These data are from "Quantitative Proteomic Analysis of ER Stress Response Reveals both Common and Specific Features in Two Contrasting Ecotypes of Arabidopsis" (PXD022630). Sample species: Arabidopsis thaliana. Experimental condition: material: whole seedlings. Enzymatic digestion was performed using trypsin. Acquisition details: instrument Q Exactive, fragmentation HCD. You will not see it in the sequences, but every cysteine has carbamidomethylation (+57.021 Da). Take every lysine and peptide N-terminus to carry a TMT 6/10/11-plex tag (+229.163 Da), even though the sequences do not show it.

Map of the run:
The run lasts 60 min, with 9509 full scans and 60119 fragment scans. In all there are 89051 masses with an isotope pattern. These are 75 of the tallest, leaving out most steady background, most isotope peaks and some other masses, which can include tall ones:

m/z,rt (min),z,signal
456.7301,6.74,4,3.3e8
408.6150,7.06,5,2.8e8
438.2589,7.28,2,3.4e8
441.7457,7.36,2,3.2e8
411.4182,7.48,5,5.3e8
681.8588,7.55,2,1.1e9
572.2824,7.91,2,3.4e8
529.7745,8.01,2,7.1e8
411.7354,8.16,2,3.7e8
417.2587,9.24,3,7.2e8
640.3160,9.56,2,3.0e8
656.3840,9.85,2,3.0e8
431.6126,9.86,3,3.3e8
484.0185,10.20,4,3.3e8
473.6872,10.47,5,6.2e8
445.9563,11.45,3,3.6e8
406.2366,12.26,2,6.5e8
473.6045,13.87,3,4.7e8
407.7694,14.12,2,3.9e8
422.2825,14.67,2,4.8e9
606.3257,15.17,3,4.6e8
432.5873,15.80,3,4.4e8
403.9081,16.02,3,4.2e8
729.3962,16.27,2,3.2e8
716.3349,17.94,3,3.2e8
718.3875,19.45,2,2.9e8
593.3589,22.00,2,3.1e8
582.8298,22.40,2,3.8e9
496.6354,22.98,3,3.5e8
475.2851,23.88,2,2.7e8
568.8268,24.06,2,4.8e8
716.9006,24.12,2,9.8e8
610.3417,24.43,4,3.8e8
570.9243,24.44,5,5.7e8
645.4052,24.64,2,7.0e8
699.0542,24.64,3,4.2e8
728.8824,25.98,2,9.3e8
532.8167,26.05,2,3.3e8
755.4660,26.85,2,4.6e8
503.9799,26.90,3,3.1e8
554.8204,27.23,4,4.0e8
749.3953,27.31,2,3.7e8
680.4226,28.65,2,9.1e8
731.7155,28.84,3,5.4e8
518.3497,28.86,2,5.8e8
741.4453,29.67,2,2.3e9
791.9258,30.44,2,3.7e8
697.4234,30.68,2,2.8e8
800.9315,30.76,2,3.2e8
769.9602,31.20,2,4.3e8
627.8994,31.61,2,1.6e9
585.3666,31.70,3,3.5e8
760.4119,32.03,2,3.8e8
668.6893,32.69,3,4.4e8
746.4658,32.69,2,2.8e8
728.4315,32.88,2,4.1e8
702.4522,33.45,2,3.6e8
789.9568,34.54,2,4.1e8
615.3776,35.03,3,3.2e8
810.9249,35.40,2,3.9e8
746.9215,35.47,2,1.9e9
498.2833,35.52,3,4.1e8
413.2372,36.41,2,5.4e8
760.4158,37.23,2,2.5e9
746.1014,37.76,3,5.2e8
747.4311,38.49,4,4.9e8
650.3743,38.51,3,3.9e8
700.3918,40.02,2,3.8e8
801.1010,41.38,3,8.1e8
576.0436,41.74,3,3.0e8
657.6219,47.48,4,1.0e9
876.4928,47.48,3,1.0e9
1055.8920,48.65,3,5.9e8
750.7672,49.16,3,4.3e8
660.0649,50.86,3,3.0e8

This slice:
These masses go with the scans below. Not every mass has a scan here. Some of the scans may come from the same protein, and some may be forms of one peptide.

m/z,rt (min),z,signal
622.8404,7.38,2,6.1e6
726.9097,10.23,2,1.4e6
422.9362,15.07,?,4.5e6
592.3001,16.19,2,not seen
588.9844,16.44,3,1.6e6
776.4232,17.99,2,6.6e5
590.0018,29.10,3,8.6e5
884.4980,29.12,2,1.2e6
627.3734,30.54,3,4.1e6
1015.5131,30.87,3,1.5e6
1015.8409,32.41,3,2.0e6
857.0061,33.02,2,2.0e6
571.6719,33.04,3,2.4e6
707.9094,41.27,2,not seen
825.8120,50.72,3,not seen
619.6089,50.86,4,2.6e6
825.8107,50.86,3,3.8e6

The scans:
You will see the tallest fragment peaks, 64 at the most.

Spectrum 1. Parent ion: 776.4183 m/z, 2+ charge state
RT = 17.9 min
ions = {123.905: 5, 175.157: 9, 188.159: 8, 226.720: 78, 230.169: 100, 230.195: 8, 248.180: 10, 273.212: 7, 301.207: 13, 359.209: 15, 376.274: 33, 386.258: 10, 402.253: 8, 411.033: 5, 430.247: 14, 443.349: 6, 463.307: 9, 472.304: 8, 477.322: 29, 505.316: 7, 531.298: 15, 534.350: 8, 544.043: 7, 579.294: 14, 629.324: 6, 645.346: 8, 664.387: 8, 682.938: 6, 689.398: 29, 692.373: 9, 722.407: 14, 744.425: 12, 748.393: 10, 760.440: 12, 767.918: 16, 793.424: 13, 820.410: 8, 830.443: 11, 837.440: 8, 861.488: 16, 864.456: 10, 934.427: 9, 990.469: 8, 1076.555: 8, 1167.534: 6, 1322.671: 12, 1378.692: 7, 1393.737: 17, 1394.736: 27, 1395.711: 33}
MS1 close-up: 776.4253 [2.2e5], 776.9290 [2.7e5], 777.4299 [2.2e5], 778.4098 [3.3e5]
Proposed sequence: AETLADCVSK - highly likely
Marked peaks: [(230.169, "whole tag"), (273.212, "a1"), (301.207, "b1"), (376.274, "y1"), (402.253, "a2"), (430.247, "b2"), (463.307, "y2"), (531.298, "b3"), (722.407, "y4"), (767.918, "prec-NH3++"), (820.410, "y5-NH3"), (830.443, "b6"), (837.440, "y5"), (990.469, "b7")]
Probably mixed in: EYGITAPDTK (2+, m/z 776.93): y2 477.322, b3 579.294, y4 689.398, b4 692.373, y5 760.440, b5 793.424, y6 861.488, b6 864.456, b8 1076.555

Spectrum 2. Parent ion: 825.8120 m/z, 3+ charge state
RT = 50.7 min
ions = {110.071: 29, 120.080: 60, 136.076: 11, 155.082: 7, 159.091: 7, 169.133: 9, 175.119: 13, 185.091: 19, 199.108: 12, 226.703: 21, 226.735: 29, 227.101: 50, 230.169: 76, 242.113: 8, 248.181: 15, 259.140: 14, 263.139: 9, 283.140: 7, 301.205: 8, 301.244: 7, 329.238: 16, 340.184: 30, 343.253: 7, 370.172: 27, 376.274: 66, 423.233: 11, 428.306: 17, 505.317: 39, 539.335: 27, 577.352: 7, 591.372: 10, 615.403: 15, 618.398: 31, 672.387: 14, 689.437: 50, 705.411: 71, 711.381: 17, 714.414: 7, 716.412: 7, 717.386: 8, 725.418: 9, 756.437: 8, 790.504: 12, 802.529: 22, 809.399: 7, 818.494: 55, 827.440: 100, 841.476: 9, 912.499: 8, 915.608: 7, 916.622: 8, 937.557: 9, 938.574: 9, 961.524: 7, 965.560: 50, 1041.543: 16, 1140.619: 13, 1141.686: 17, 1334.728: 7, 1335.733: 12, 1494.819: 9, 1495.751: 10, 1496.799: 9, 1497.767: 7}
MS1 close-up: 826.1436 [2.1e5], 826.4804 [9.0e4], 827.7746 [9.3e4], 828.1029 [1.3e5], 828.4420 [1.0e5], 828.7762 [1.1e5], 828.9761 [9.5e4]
Proposed sequence: VVYNIFPSGQPELIALEK - almost certain
Marked peaks: [(120.080, "imm F"), (136.076, "imm Y"), (185.091, "internal PS"), (199.108, "internal PE-CO"), (227.101, "internal PE"), (230.169, "whole tag"), (242.113, "internal PSG"), (263.139, "internal VY"), (283.140, "internal GQP"), (301.244, "a1"), (329.238, "b1"), (340.184, "internal PEL"), (370.172, "internal PSGQ"), (376.274, "y1"), (428.306, "b2"), (505.317, "y2"), (591.372, "b3"), (618.398, "y3"), (689.437, "y4"), (705.411, "b4"), (790.504, "a5"), (802.529, "y5"), (818.494, "b5"), (915.608, "y6"), (916.622, "y6 iso1"), (937.557, "a6"), (938.574, "a6 iso1"), (965.560, "b6"), (1334.728, "b10")]

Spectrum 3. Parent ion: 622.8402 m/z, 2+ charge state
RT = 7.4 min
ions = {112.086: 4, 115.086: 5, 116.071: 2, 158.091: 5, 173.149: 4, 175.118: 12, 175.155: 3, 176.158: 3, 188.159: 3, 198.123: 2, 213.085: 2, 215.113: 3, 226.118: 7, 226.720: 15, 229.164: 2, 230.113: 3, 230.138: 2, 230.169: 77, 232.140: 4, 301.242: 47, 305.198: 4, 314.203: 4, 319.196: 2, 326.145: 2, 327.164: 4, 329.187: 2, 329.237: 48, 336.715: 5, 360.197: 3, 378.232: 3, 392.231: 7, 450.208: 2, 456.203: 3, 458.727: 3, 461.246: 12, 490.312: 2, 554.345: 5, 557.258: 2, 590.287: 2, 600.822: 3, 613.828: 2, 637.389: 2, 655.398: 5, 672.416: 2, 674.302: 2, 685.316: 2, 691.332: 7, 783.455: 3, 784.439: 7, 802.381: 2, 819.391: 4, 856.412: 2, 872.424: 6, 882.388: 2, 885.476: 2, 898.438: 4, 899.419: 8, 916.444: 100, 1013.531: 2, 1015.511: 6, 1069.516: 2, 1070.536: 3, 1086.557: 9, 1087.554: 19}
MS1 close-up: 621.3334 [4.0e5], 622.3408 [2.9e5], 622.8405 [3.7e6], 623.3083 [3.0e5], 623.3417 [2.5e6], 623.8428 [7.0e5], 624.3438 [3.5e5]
Proposed sequence: VPQTETQGR - almost certain
Marked peaks: [(112.086, "imm R-NH3"), (158.091, "y1-NH3"), (175.118, "y1"), (198.123, "internal PQ-CO"), (215.113, "y2-NH3"), (226.118, "internal PQ"), (230.113, "internal QT"), (230.169, "whole tag"), (232.140, "y2"), (301.242, "a1"), (327.164, "internal PQT"), (329.237, "b1"), (360.197, "y3"), (450.208, "y8-NH3++"), (456.203, "internal PQTE"), (458.727, "y8++"), (461.246, "y4"), (554.345, "b3"), (557.258, "internal PQTET"), (590.287, "y5"), (613.828, "prec-H2O++"), (637.389, "b4-H2O"), (655.398, "b4"), (674.302, "y6-NH3"), (685.316, "internal PQTETQ"), (691.332, "y6"), (784.439, "b5"), (819.391, "y7"), (885.476, "b6"), (898.438, "y8-H2O"), (899.419, "y8-NH3"), (916.444, "y8"), (1013.531, "b7")]

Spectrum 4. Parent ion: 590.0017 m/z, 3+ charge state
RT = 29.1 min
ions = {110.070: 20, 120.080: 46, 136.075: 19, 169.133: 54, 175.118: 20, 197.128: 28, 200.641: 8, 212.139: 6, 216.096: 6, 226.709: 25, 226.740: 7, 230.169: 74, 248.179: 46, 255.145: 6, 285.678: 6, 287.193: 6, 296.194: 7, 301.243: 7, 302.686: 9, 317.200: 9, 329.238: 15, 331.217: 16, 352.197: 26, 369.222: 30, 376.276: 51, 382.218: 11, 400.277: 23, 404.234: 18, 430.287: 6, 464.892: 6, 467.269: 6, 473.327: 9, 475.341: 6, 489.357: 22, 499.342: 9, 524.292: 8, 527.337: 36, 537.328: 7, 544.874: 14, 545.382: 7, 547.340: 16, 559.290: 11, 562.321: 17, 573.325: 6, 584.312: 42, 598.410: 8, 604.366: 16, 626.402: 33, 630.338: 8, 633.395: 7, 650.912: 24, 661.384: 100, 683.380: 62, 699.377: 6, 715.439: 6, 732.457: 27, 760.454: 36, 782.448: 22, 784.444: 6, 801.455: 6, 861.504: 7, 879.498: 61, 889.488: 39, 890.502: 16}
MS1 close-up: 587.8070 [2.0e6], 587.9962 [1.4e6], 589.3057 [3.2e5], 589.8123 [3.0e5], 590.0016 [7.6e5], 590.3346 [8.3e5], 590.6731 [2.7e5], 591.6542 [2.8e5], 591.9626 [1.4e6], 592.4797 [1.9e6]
Proposed sequence: VAFGGVEPVVSQPPR - almost certain
Marked peaks: [(120.080, "imm F"), (169.133, "internal PV-CO"), (175.118, "y1"), (197.128, "internal PV"), (216.096, "internal SQ"), (230.169, "whole tag"), (255.145, "y2-NH3"), (296.194, "internal PVV"), (301.243, "a1"), (329.238, "b1"), (352.197, "y3-NH3"), (369.222, "y3"), (400.277, "b2"), (547.340, "b3"), (584.312, "y5"), (604.366, "b4"), (633.395, "a5"), (661.384, "b5"), (683.380, "y6"), (732.457, "a6"), (760.454, "b6"), (782.448, "y7"), (861.504, "a7"), (879.498, "y8"), (889.488, "b7"), (890.502, "b7 iso1")]

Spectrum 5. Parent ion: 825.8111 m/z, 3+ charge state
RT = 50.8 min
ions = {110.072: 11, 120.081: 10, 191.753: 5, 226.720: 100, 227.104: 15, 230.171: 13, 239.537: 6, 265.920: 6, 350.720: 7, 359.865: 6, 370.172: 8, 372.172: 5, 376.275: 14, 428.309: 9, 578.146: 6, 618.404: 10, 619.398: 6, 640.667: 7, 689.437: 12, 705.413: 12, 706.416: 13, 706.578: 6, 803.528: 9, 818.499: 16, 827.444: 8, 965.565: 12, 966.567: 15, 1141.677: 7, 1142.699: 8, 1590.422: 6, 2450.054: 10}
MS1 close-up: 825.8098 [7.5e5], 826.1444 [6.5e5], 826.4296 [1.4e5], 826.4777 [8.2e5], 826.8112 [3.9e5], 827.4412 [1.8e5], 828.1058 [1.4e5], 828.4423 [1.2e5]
Same precursor as scan 2 and at about the same time. Recurring here: scan 2's b2, b4, b5, b6, y1, y3 and y4.
Proposed sequence: VVYNIFPSGQPELIALEK - highly likely
Marked peaks: [(120.081, "imm F"), (230.171, "whole tag"), (370.172, "internal PSGQ"), (376.275, "y1"), (428.309, "b2"), (618.404, "y3"), (619.398, "y3 iso1"), (689.437, "y4"), (705.413, "b4"), (818.499, "b5"), (965.565, "b6")]

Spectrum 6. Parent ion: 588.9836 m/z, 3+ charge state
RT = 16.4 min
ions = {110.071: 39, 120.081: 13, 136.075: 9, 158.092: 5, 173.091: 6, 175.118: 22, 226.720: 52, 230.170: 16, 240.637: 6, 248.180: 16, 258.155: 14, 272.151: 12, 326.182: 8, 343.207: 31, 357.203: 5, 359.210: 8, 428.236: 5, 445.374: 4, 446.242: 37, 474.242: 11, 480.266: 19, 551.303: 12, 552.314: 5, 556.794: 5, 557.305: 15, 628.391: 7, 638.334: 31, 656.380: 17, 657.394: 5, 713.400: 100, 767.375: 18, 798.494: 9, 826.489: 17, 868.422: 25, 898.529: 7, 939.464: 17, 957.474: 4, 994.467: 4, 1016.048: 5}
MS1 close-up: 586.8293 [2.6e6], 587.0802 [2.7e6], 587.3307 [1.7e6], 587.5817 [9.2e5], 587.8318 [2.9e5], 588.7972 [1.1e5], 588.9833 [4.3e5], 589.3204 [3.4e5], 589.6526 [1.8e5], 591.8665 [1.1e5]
Proposed sequence: ESPLGLATESAHPAR - almost certain
Marked peaks: [(110.071, "imm H"), (158.092, "y1-NH3"), (173.091, "internal AT"), (175.118, "y1"), (230.170, "whole tag"), (240.637, "y4++"), (326.182, "y3-NH3"), (343.207, "y3"), (359.210, "b1"), (428.236, "b2-H2O"), (446.242, "b2"), (480.266, "y4"), (551.303, "y5"), (552.314, "y5 iso1"), (628.391, "a4"), (638.334, "y6"), (656.380, "b4"), (657.394, "b4 iso1"), (713.400, "b5"), (767.375, "y7"), (798.494, "a6"), (826.489, "b6"), (868.422, "y8"), (939.464, "y9")]

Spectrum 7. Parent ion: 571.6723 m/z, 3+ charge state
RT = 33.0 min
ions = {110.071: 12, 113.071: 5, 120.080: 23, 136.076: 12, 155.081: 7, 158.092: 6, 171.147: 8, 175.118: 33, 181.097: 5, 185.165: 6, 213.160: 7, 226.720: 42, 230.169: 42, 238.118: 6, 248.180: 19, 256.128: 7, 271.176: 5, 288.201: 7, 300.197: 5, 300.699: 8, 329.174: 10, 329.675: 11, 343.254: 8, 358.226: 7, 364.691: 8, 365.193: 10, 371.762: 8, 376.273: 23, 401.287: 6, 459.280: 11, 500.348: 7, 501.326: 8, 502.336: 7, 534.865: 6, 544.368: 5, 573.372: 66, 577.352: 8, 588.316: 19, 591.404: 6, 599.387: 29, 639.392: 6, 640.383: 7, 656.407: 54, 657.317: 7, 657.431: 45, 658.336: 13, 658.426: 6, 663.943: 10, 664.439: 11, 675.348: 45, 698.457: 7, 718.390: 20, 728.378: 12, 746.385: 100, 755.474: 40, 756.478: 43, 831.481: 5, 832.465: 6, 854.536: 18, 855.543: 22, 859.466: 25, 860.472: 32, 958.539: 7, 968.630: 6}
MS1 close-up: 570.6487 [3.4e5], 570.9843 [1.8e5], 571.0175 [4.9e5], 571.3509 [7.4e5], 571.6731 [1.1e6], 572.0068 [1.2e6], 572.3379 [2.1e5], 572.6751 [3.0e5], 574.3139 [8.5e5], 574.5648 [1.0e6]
Proposed sequence: GATESAIVVGPTLLR - almost certain
Marked peaks: [(155.081, "internal GP"), (158.092, "y1-NH3"), (175.118, "y1"), (185.165, "internal IV-CO"), (213.160, "internal IV"), (230.169, "whole tag"), (238.118, "internal GPT-H2O"), (256.128, "internal GPT"), (271.176, "y2-NH3"), (288.201, "y2"), (300.197, "y5++"), (358.226, "b2"), (401.287, "y3"), (459.280, "b3"), (502.336, "y4"), (588.316, "b4"), (599.387, "y5"), (656.407, "y6"), (675.348, "b5"), (718.390, "a6"), (728.378, "b6-H2O"), (746.385, "b6"), (755.474, "y7"), (831.481, "a7"), (854.536, "y8"), (859.466, "b7"), (958.539, "b8")]

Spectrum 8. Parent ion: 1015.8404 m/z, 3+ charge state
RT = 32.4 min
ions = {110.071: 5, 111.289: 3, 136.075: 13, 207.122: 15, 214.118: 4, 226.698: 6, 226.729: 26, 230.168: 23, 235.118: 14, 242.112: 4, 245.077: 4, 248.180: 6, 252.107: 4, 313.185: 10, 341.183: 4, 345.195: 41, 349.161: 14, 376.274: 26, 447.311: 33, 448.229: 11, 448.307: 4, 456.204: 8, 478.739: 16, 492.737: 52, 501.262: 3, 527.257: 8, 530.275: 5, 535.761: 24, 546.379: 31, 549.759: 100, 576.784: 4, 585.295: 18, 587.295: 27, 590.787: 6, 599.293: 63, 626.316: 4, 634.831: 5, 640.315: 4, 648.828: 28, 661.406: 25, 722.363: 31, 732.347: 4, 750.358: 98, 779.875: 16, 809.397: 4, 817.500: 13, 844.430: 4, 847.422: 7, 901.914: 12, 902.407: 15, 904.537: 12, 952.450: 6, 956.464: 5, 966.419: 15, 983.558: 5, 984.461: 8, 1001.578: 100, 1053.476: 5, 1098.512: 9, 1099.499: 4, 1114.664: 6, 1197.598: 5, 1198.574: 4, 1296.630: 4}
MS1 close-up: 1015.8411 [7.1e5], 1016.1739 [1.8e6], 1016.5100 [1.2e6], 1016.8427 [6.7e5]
Proposed sequence: N(+0.98)NAGYPHNVVFDEDEIPSGVDVAK - highly likely
Marked peaks: [(110.071, "imm H"), (136.075, "imm Y"), (207.122, "internal PH-CO"), (214.118, "internal NV"), (230.168, "whole tag"), (235.118, "internal PH"), (242.112, "internal PSG"), (245.077, "internal DE"), (252.107, "internal HN"), (313.185, "internal NVV"), (341.183, "internal PSGV"), (345.195, "b1"), (349.161, "internal PHN"), (376.274, "y1"), (447.311, "y2"), (448.229, "internal PHNV"), (448.307, "y2 iso1"), (456.204, "internal PSGVD"), (492.737, "b7++"), (530.275, "b3"), (546.379, "y3"), (549.759, "b8++"), (587.295, "b4"), (590.787, "b9-NH3++"), (599.293, "b9++"), (640.315, "b10-NH3++"), (648.828, "b10++"), (661.406, "y4"), (722.363, "b11++"), (732.347, "b5-H2O"), (750.358, "b5"), (779.875, "b12++"), (817.500, "y6"), (901.914, "b14++"), (902.407, "b14++ iso1"), (956.464, "a7"), (966.419, "b15++"), (983.558, "y8-H2O"), (984.461, "b7"), (1001.578, "y8"), (1098.512, "b8"), (1099.499, "b8 iso1"), (1114.664, "y9")]

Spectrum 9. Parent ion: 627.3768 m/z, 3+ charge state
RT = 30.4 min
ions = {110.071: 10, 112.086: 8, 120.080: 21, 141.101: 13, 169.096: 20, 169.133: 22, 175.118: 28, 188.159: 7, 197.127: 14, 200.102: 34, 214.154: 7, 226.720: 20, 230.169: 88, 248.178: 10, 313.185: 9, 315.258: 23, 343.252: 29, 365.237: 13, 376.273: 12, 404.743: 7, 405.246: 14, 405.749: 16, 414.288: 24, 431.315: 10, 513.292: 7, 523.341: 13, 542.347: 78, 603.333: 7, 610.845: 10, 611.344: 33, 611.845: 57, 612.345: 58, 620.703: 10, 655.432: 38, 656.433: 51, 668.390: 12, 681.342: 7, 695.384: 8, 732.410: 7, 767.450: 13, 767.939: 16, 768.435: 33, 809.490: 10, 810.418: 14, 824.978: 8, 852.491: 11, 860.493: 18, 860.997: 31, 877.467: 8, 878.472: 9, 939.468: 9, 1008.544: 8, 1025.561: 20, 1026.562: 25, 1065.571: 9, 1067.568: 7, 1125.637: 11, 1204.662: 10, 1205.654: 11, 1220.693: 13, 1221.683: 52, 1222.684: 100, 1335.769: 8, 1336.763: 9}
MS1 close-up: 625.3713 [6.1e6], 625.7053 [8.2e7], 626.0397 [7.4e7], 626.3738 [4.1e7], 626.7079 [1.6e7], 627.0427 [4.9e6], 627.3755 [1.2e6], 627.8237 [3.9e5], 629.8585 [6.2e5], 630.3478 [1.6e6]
Proposed sequence: LAELPINCTLFK isolated at M+3 - about even
Marked peaks: [(120.080, "imm F"), (230.169, "whole tag"), (315.258, "a1"), (343.252, "b1"), (376.273, "y1"), (414.288, "b2"), (523.341, "y2"), (611.344, "y8++"), (611.845, "y8++ iso1"), (612.345, "y8++ iso2"), (620.703, "prec-NH3+++"), (732.410, "y10++"), (767.939, "y11++"), (768.435, "y11++ iso1"), (1204.662, "y8-NH3"), (1205.654, "y8-NH3 iso1"), (1221.683, "y8"), (1222.684, "y8 iso1"), (1336.763, "b10-H2O")]

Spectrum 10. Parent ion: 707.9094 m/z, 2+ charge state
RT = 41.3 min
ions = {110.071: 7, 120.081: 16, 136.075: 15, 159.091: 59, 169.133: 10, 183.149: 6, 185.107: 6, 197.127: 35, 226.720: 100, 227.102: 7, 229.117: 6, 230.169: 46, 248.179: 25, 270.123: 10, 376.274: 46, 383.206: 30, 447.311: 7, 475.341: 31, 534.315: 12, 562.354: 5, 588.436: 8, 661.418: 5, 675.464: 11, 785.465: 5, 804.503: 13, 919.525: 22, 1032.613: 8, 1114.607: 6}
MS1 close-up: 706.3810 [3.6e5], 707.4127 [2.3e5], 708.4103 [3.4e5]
Proposed sequence: no peptide assigned

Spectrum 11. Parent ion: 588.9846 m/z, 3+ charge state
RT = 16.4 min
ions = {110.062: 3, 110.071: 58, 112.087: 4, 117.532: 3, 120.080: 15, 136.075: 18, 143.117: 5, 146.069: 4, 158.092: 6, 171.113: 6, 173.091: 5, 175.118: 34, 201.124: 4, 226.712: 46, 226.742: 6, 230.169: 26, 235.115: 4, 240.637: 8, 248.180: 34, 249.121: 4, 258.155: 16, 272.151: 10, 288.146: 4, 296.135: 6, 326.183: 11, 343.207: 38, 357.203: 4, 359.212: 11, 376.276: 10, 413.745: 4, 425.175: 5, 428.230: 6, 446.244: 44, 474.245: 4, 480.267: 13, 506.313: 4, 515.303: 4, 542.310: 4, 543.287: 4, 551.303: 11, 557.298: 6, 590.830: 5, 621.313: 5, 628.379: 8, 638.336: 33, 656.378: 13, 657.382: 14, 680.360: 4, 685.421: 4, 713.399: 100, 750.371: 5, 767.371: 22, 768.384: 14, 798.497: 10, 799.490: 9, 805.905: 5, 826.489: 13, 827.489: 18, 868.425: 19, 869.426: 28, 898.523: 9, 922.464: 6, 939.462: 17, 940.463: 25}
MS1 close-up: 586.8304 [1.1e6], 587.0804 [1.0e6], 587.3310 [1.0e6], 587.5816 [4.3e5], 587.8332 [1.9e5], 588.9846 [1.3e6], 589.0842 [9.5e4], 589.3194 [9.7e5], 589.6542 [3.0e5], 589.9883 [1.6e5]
Same precursor as scan 6 and at about the same time. The peaks in common include that scan's y3, y4, y4++, y5, y6, y7, y8 and y9.
Proposed sequence: ESPLGLATESAHPAR - almost certain
Marked peaks: [(110.071, "imm H"), (112.087, "imm R-NH3"), (143.117, "internal LG-CO"), (158.092, "y1-NH3"), (171.113, "internal LG"), (173.091, "internal AT"), (175.118, "y1"), (230.169, "whole tag"), (235.115, "internal HP"), (240.637, "y4++"), (296.135, "internal SAH"), (326.183, "y3-NH3"), (343.207, "y3"), (359.212, "b1"), (425.175, "internal ESAH"), (428.230, "b2-H2O"), (446.244, "b2"), (480.267, "y4"), (515.303, "a3"), (551.303, "y5"), (621.313, "y6-NH3"), (628.379, "a4"), (638.336, "y6"), (656.378, "b4"), (713.399, "b5"), (767.371, "y7"), (768.384, "y7 iso1"), (798.497, "a6"), (799.490, "a6 iso1"), (826.489, "b6"), (868.425, "y8"), (939.462, "y9")]

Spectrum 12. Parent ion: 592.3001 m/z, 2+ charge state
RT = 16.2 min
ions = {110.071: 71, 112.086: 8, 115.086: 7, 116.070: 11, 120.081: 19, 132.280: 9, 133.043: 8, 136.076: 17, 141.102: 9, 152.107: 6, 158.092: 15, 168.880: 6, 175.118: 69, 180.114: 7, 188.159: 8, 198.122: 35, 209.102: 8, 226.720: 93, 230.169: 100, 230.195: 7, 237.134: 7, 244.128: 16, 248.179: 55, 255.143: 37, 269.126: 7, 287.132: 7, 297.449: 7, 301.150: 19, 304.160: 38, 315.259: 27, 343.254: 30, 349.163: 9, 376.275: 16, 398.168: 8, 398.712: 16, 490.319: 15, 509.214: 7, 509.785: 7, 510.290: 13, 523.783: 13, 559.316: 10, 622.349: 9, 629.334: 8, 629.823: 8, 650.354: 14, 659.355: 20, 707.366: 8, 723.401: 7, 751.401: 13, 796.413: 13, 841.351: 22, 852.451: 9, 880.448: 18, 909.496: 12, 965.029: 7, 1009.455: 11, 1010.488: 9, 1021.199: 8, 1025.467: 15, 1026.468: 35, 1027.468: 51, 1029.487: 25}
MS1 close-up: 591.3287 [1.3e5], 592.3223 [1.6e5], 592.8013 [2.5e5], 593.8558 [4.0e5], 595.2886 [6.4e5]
Proposed sequence: IFCTEER - almost certain
Marked peaks: [(112.086, "imm R-NH3"), (120.081, "imm F"), (133.043, "imm C(cam)"), (158.092, "y1-NH3"), (175.118, "y1"), (230.169, "whole tag"), (287.132, "y2-NH3"), (304.160, "y2"), (315.259, "a1"), (343.254, "b1"), (490.319, "b2"), (622.349, "a3"), (650.354, "b3"), (723.401, "a4"), (751.401, "b4"), (841.351, "y6"), (852.451, "a5"), (880.448, "b5")]

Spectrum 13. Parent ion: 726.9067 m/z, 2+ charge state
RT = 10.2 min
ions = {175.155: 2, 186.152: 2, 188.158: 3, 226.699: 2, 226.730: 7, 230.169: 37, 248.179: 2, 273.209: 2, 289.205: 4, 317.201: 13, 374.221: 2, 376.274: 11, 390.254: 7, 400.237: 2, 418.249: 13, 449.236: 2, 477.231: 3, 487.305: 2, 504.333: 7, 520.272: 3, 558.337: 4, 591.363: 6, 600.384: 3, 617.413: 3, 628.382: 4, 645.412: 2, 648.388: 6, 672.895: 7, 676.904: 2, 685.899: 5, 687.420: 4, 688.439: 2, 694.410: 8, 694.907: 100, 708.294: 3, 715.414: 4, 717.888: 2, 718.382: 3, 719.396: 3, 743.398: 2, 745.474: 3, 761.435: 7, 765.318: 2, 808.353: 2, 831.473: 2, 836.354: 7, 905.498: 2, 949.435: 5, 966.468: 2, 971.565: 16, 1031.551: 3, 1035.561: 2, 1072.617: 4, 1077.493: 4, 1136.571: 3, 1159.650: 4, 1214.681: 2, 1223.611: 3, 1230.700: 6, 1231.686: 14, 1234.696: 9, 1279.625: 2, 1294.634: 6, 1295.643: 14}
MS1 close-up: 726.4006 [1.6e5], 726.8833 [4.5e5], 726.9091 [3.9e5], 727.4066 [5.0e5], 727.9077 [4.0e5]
Proposed sequence: STPLSM(+15.99)SQK - almost certain
Marked peaks: [(230.169, "whole tag"), (289.205, "a1"), (317.201, "b1"), (376.274, "y1"), (390.254, "a2"), (400.237, "b2-H2O"), (418.249, "b2"), (487.305, "a3"), (504.333, "y2"), (591.363, "y3"), (600.384, "a4"), (628.382, "b4"), (687.420, "a5"), (694.907, "prec-CH4SO++"), (715.414, "b5"), (761.435, "y5-CH4SO"), (971.565, "y7-CH4SO"), (1035.561, "y7"), (1072.617, "y8-CH4SO")]

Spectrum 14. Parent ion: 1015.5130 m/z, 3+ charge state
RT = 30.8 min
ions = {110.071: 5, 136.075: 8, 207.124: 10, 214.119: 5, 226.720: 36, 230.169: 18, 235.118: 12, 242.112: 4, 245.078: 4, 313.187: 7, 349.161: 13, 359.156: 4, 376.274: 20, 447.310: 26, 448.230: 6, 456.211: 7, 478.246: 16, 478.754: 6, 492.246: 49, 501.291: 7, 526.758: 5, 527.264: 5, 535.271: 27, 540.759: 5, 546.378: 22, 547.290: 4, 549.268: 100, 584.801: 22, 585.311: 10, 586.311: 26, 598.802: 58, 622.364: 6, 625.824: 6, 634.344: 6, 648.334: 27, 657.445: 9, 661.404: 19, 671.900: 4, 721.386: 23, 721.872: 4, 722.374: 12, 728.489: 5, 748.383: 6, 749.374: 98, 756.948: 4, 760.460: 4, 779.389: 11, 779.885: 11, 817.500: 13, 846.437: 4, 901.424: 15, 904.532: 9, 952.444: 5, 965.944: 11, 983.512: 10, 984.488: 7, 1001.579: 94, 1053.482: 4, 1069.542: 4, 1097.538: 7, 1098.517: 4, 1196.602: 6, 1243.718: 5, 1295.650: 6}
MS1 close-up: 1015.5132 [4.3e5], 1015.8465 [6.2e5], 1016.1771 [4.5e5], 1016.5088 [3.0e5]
Relative to scan 8, the neutral mass is about 0.98 Da lighter. Shared peaks include scan 8's y1, y2, y3, y4, y6 and y8. Shifted by that mass, divided by the ion's charge: scan 8's b4 to 586.311, b5 to 749.374, b7++ to 492.246, b8 to 1097.538, b8++ to 549.268.
Proposed sequence: NNAGYPHNVVFDEDEIPSGVDVAK - almost certain
Marked peaks: [(110.071, "imm H"), (136.075, "imm Y"), (207.124, "internal PH-CO"), (214.119, "internal NV"), (230.169, "whole tag"), (235.118, "internal PH"), (242.112, "internal PSG"), (245.078, "internal DE"), (313.187, "internal NVV"), (349.161, "internal PHN"), (359.156, "internal SGVD"), (376.274, "y1"), (447.310, "y2"), (448.230, "internal PHNV"), (456.211, "internal PSGVD"), (492.246, "b7++"), (501.291, "y8++"), (540.759, "b8-NH3++"), (546.378, "y3"), (547.290, "internal PHNVV"), (549.268, "b8++"), (586.311, "b4"), (598.802, "b9++"), (622.364, "y10++"), (648.334, "b10++"), (661.404, "y4"), (721.386, "a5"), (721.872, "b11++"), (749.374, "b5"), (760.460, "y5"), (779.389, "b12++"), (779.885, "b12++ iso1"), (817.500, "y6"), (846.437, "b6"), (901.424, "b14++"), (904.532, "y7"), (965.944, "b15++"), (983.512, "b7"), (1001.579, "y8"), (1069.542, "a8"), (1097.538, "b8"), (1196.602, "b9"), (1243.718, "y10"), (1295.650, "b10")]

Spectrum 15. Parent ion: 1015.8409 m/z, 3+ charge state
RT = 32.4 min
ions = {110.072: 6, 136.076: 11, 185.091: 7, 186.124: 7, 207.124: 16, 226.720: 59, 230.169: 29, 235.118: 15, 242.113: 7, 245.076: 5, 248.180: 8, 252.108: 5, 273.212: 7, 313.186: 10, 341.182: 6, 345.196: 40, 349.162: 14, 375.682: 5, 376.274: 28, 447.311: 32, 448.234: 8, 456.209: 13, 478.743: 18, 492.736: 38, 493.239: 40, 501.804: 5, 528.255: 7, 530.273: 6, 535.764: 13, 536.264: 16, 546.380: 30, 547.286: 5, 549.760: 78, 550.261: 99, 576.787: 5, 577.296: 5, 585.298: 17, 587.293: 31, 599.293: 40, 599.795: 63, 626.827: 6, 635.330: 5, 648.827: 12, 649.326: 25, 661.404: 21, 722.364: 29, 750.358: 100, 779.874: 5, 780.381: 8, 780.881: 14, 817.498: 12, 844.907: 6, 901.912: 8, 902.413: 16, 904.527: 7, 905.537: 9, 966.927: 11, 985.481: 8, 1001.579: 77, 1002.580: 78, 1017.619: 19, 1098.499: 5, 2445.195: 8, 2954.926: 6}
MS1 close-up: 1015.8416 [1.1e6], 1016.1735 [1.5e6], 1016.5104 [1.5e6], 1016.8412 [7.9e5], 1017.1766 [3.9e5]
Same precursor as scan 8 and at about the same time. The peaks in common include scan 8's b12++, b14++, y1, y2, y3, y4, y6 and y8.
Proposed sequence: N(+0.98)NAGYPHNVVFDEDEIPSGVDVAK - highly likely
Marked peaks: [(110.072, "imm H"), (136.076, "imm Y"), (185.091, "internal PS"), (207.124, "internal PH-CO"), (230.169, "whole tag"), (235.118, "internal PH"), (242.113, "internal PSG"), (245.076, "internal DE"), (252.108, "internal HN"), (313.186, "internal NVV"), (341.182, "internal PSGV"), (345.196, "b1"), (349.162, "internal PHN"), (376.274, "y1"), (447.311, "y2"), (448.234, "internal PHNV"), (456.209, "internal PSGVD"), (492.736, "b7++"), (493.239, "b7++ iso1"), (530.273, "b3"), (546.380, "y3"), (549.760, "b8++"), (550.261, "b8++ iso1"), (587.293, "b4"), (599.293, "b9++"), (648.827, "b10++"), (661.404, "y4"), (722.364, "b11++"), (750.358, "b5"), (779.874, "b12++"), (780.381, "b12++ iso1"), (780.881, "b12++ iso2"), (817.498, "y6"), (901.912, "b14++"), (904.527, "y7"), (1001.579, "y8"), (1002.580, "y8 iso1")]

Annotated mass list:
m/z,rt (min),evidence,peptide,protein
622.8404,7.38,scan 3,VPQTETQGR,APG3
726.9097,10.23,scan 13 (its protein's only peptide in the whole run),STPLSM(+15.99)SQK,FAX2 (rests on one peptide)
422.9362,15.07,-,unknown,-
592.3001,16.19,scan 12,IFCTEER,APG3
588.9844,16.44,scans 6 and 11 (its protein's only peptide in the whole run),ESPLGLATESAHPAR,At2g20490 (rests on one peptide)
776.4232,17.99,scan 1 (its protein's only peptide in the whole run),AETLADCVSK,PHOX3 (rests on one peptide)
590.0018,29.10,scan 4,VAFGGVEPVVSQPPR,PRL1
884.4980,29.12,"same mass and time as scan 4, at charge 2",VAFGGVEPVVSQPPR,PRL1
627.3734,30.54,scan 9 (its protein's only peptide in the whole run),LAELPINCTLFK isolated at M+3 (only a guess),"PHOX3, if the peptide is right (rests on one peptide)"
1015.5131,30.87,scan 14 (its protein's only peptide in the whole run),NNAGYPHNVVFDEDEIPSGVDVAK,DRT112 (rests on one peptide)
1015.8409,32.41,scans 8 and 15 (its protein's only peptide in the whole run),N(+0.98)NAGYPHNVVFDEDEIPSGVDVAK,DRT112 (rests on one peptide)
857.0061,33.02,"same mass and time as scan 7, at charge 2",GATESAIVVGPTLLR,PRL1
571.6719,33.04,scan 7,GATESAIVVGPTLLR,PRL1
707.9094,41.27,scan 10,unknown,-
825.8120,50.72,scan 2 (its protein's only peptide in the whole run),VVYNIFPSGQPELIALEK,hypothetical protein (A0A7G2EXT7) (rests on one peptide)
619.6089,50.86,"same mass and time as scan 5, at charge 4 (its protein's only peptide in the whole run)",VVYNIFPSGQPELIALEK,hypothetical protein (A0A7G2EXT7) (rests on one peptide)
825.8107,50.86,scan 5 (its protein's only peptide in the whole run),VVYNIFPSGQPELIALEK,hypothetical protein (A0A7G2EXT7) (rests on one peptide)

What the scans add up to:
- Scans 3 and 12: 2 peptides of Peptide chain release factor APG3, chloroplastic (APG3, Q8RX79). These scans cover residues 243-251 and 310-316 of its 422 residues.
- Scans 4 and 7: 2 peptides of Protein pleiotropic regulatory locus 1 (PRL1, Q42384). These scans cover residues 56-70 and 99-113 of its 486 residues.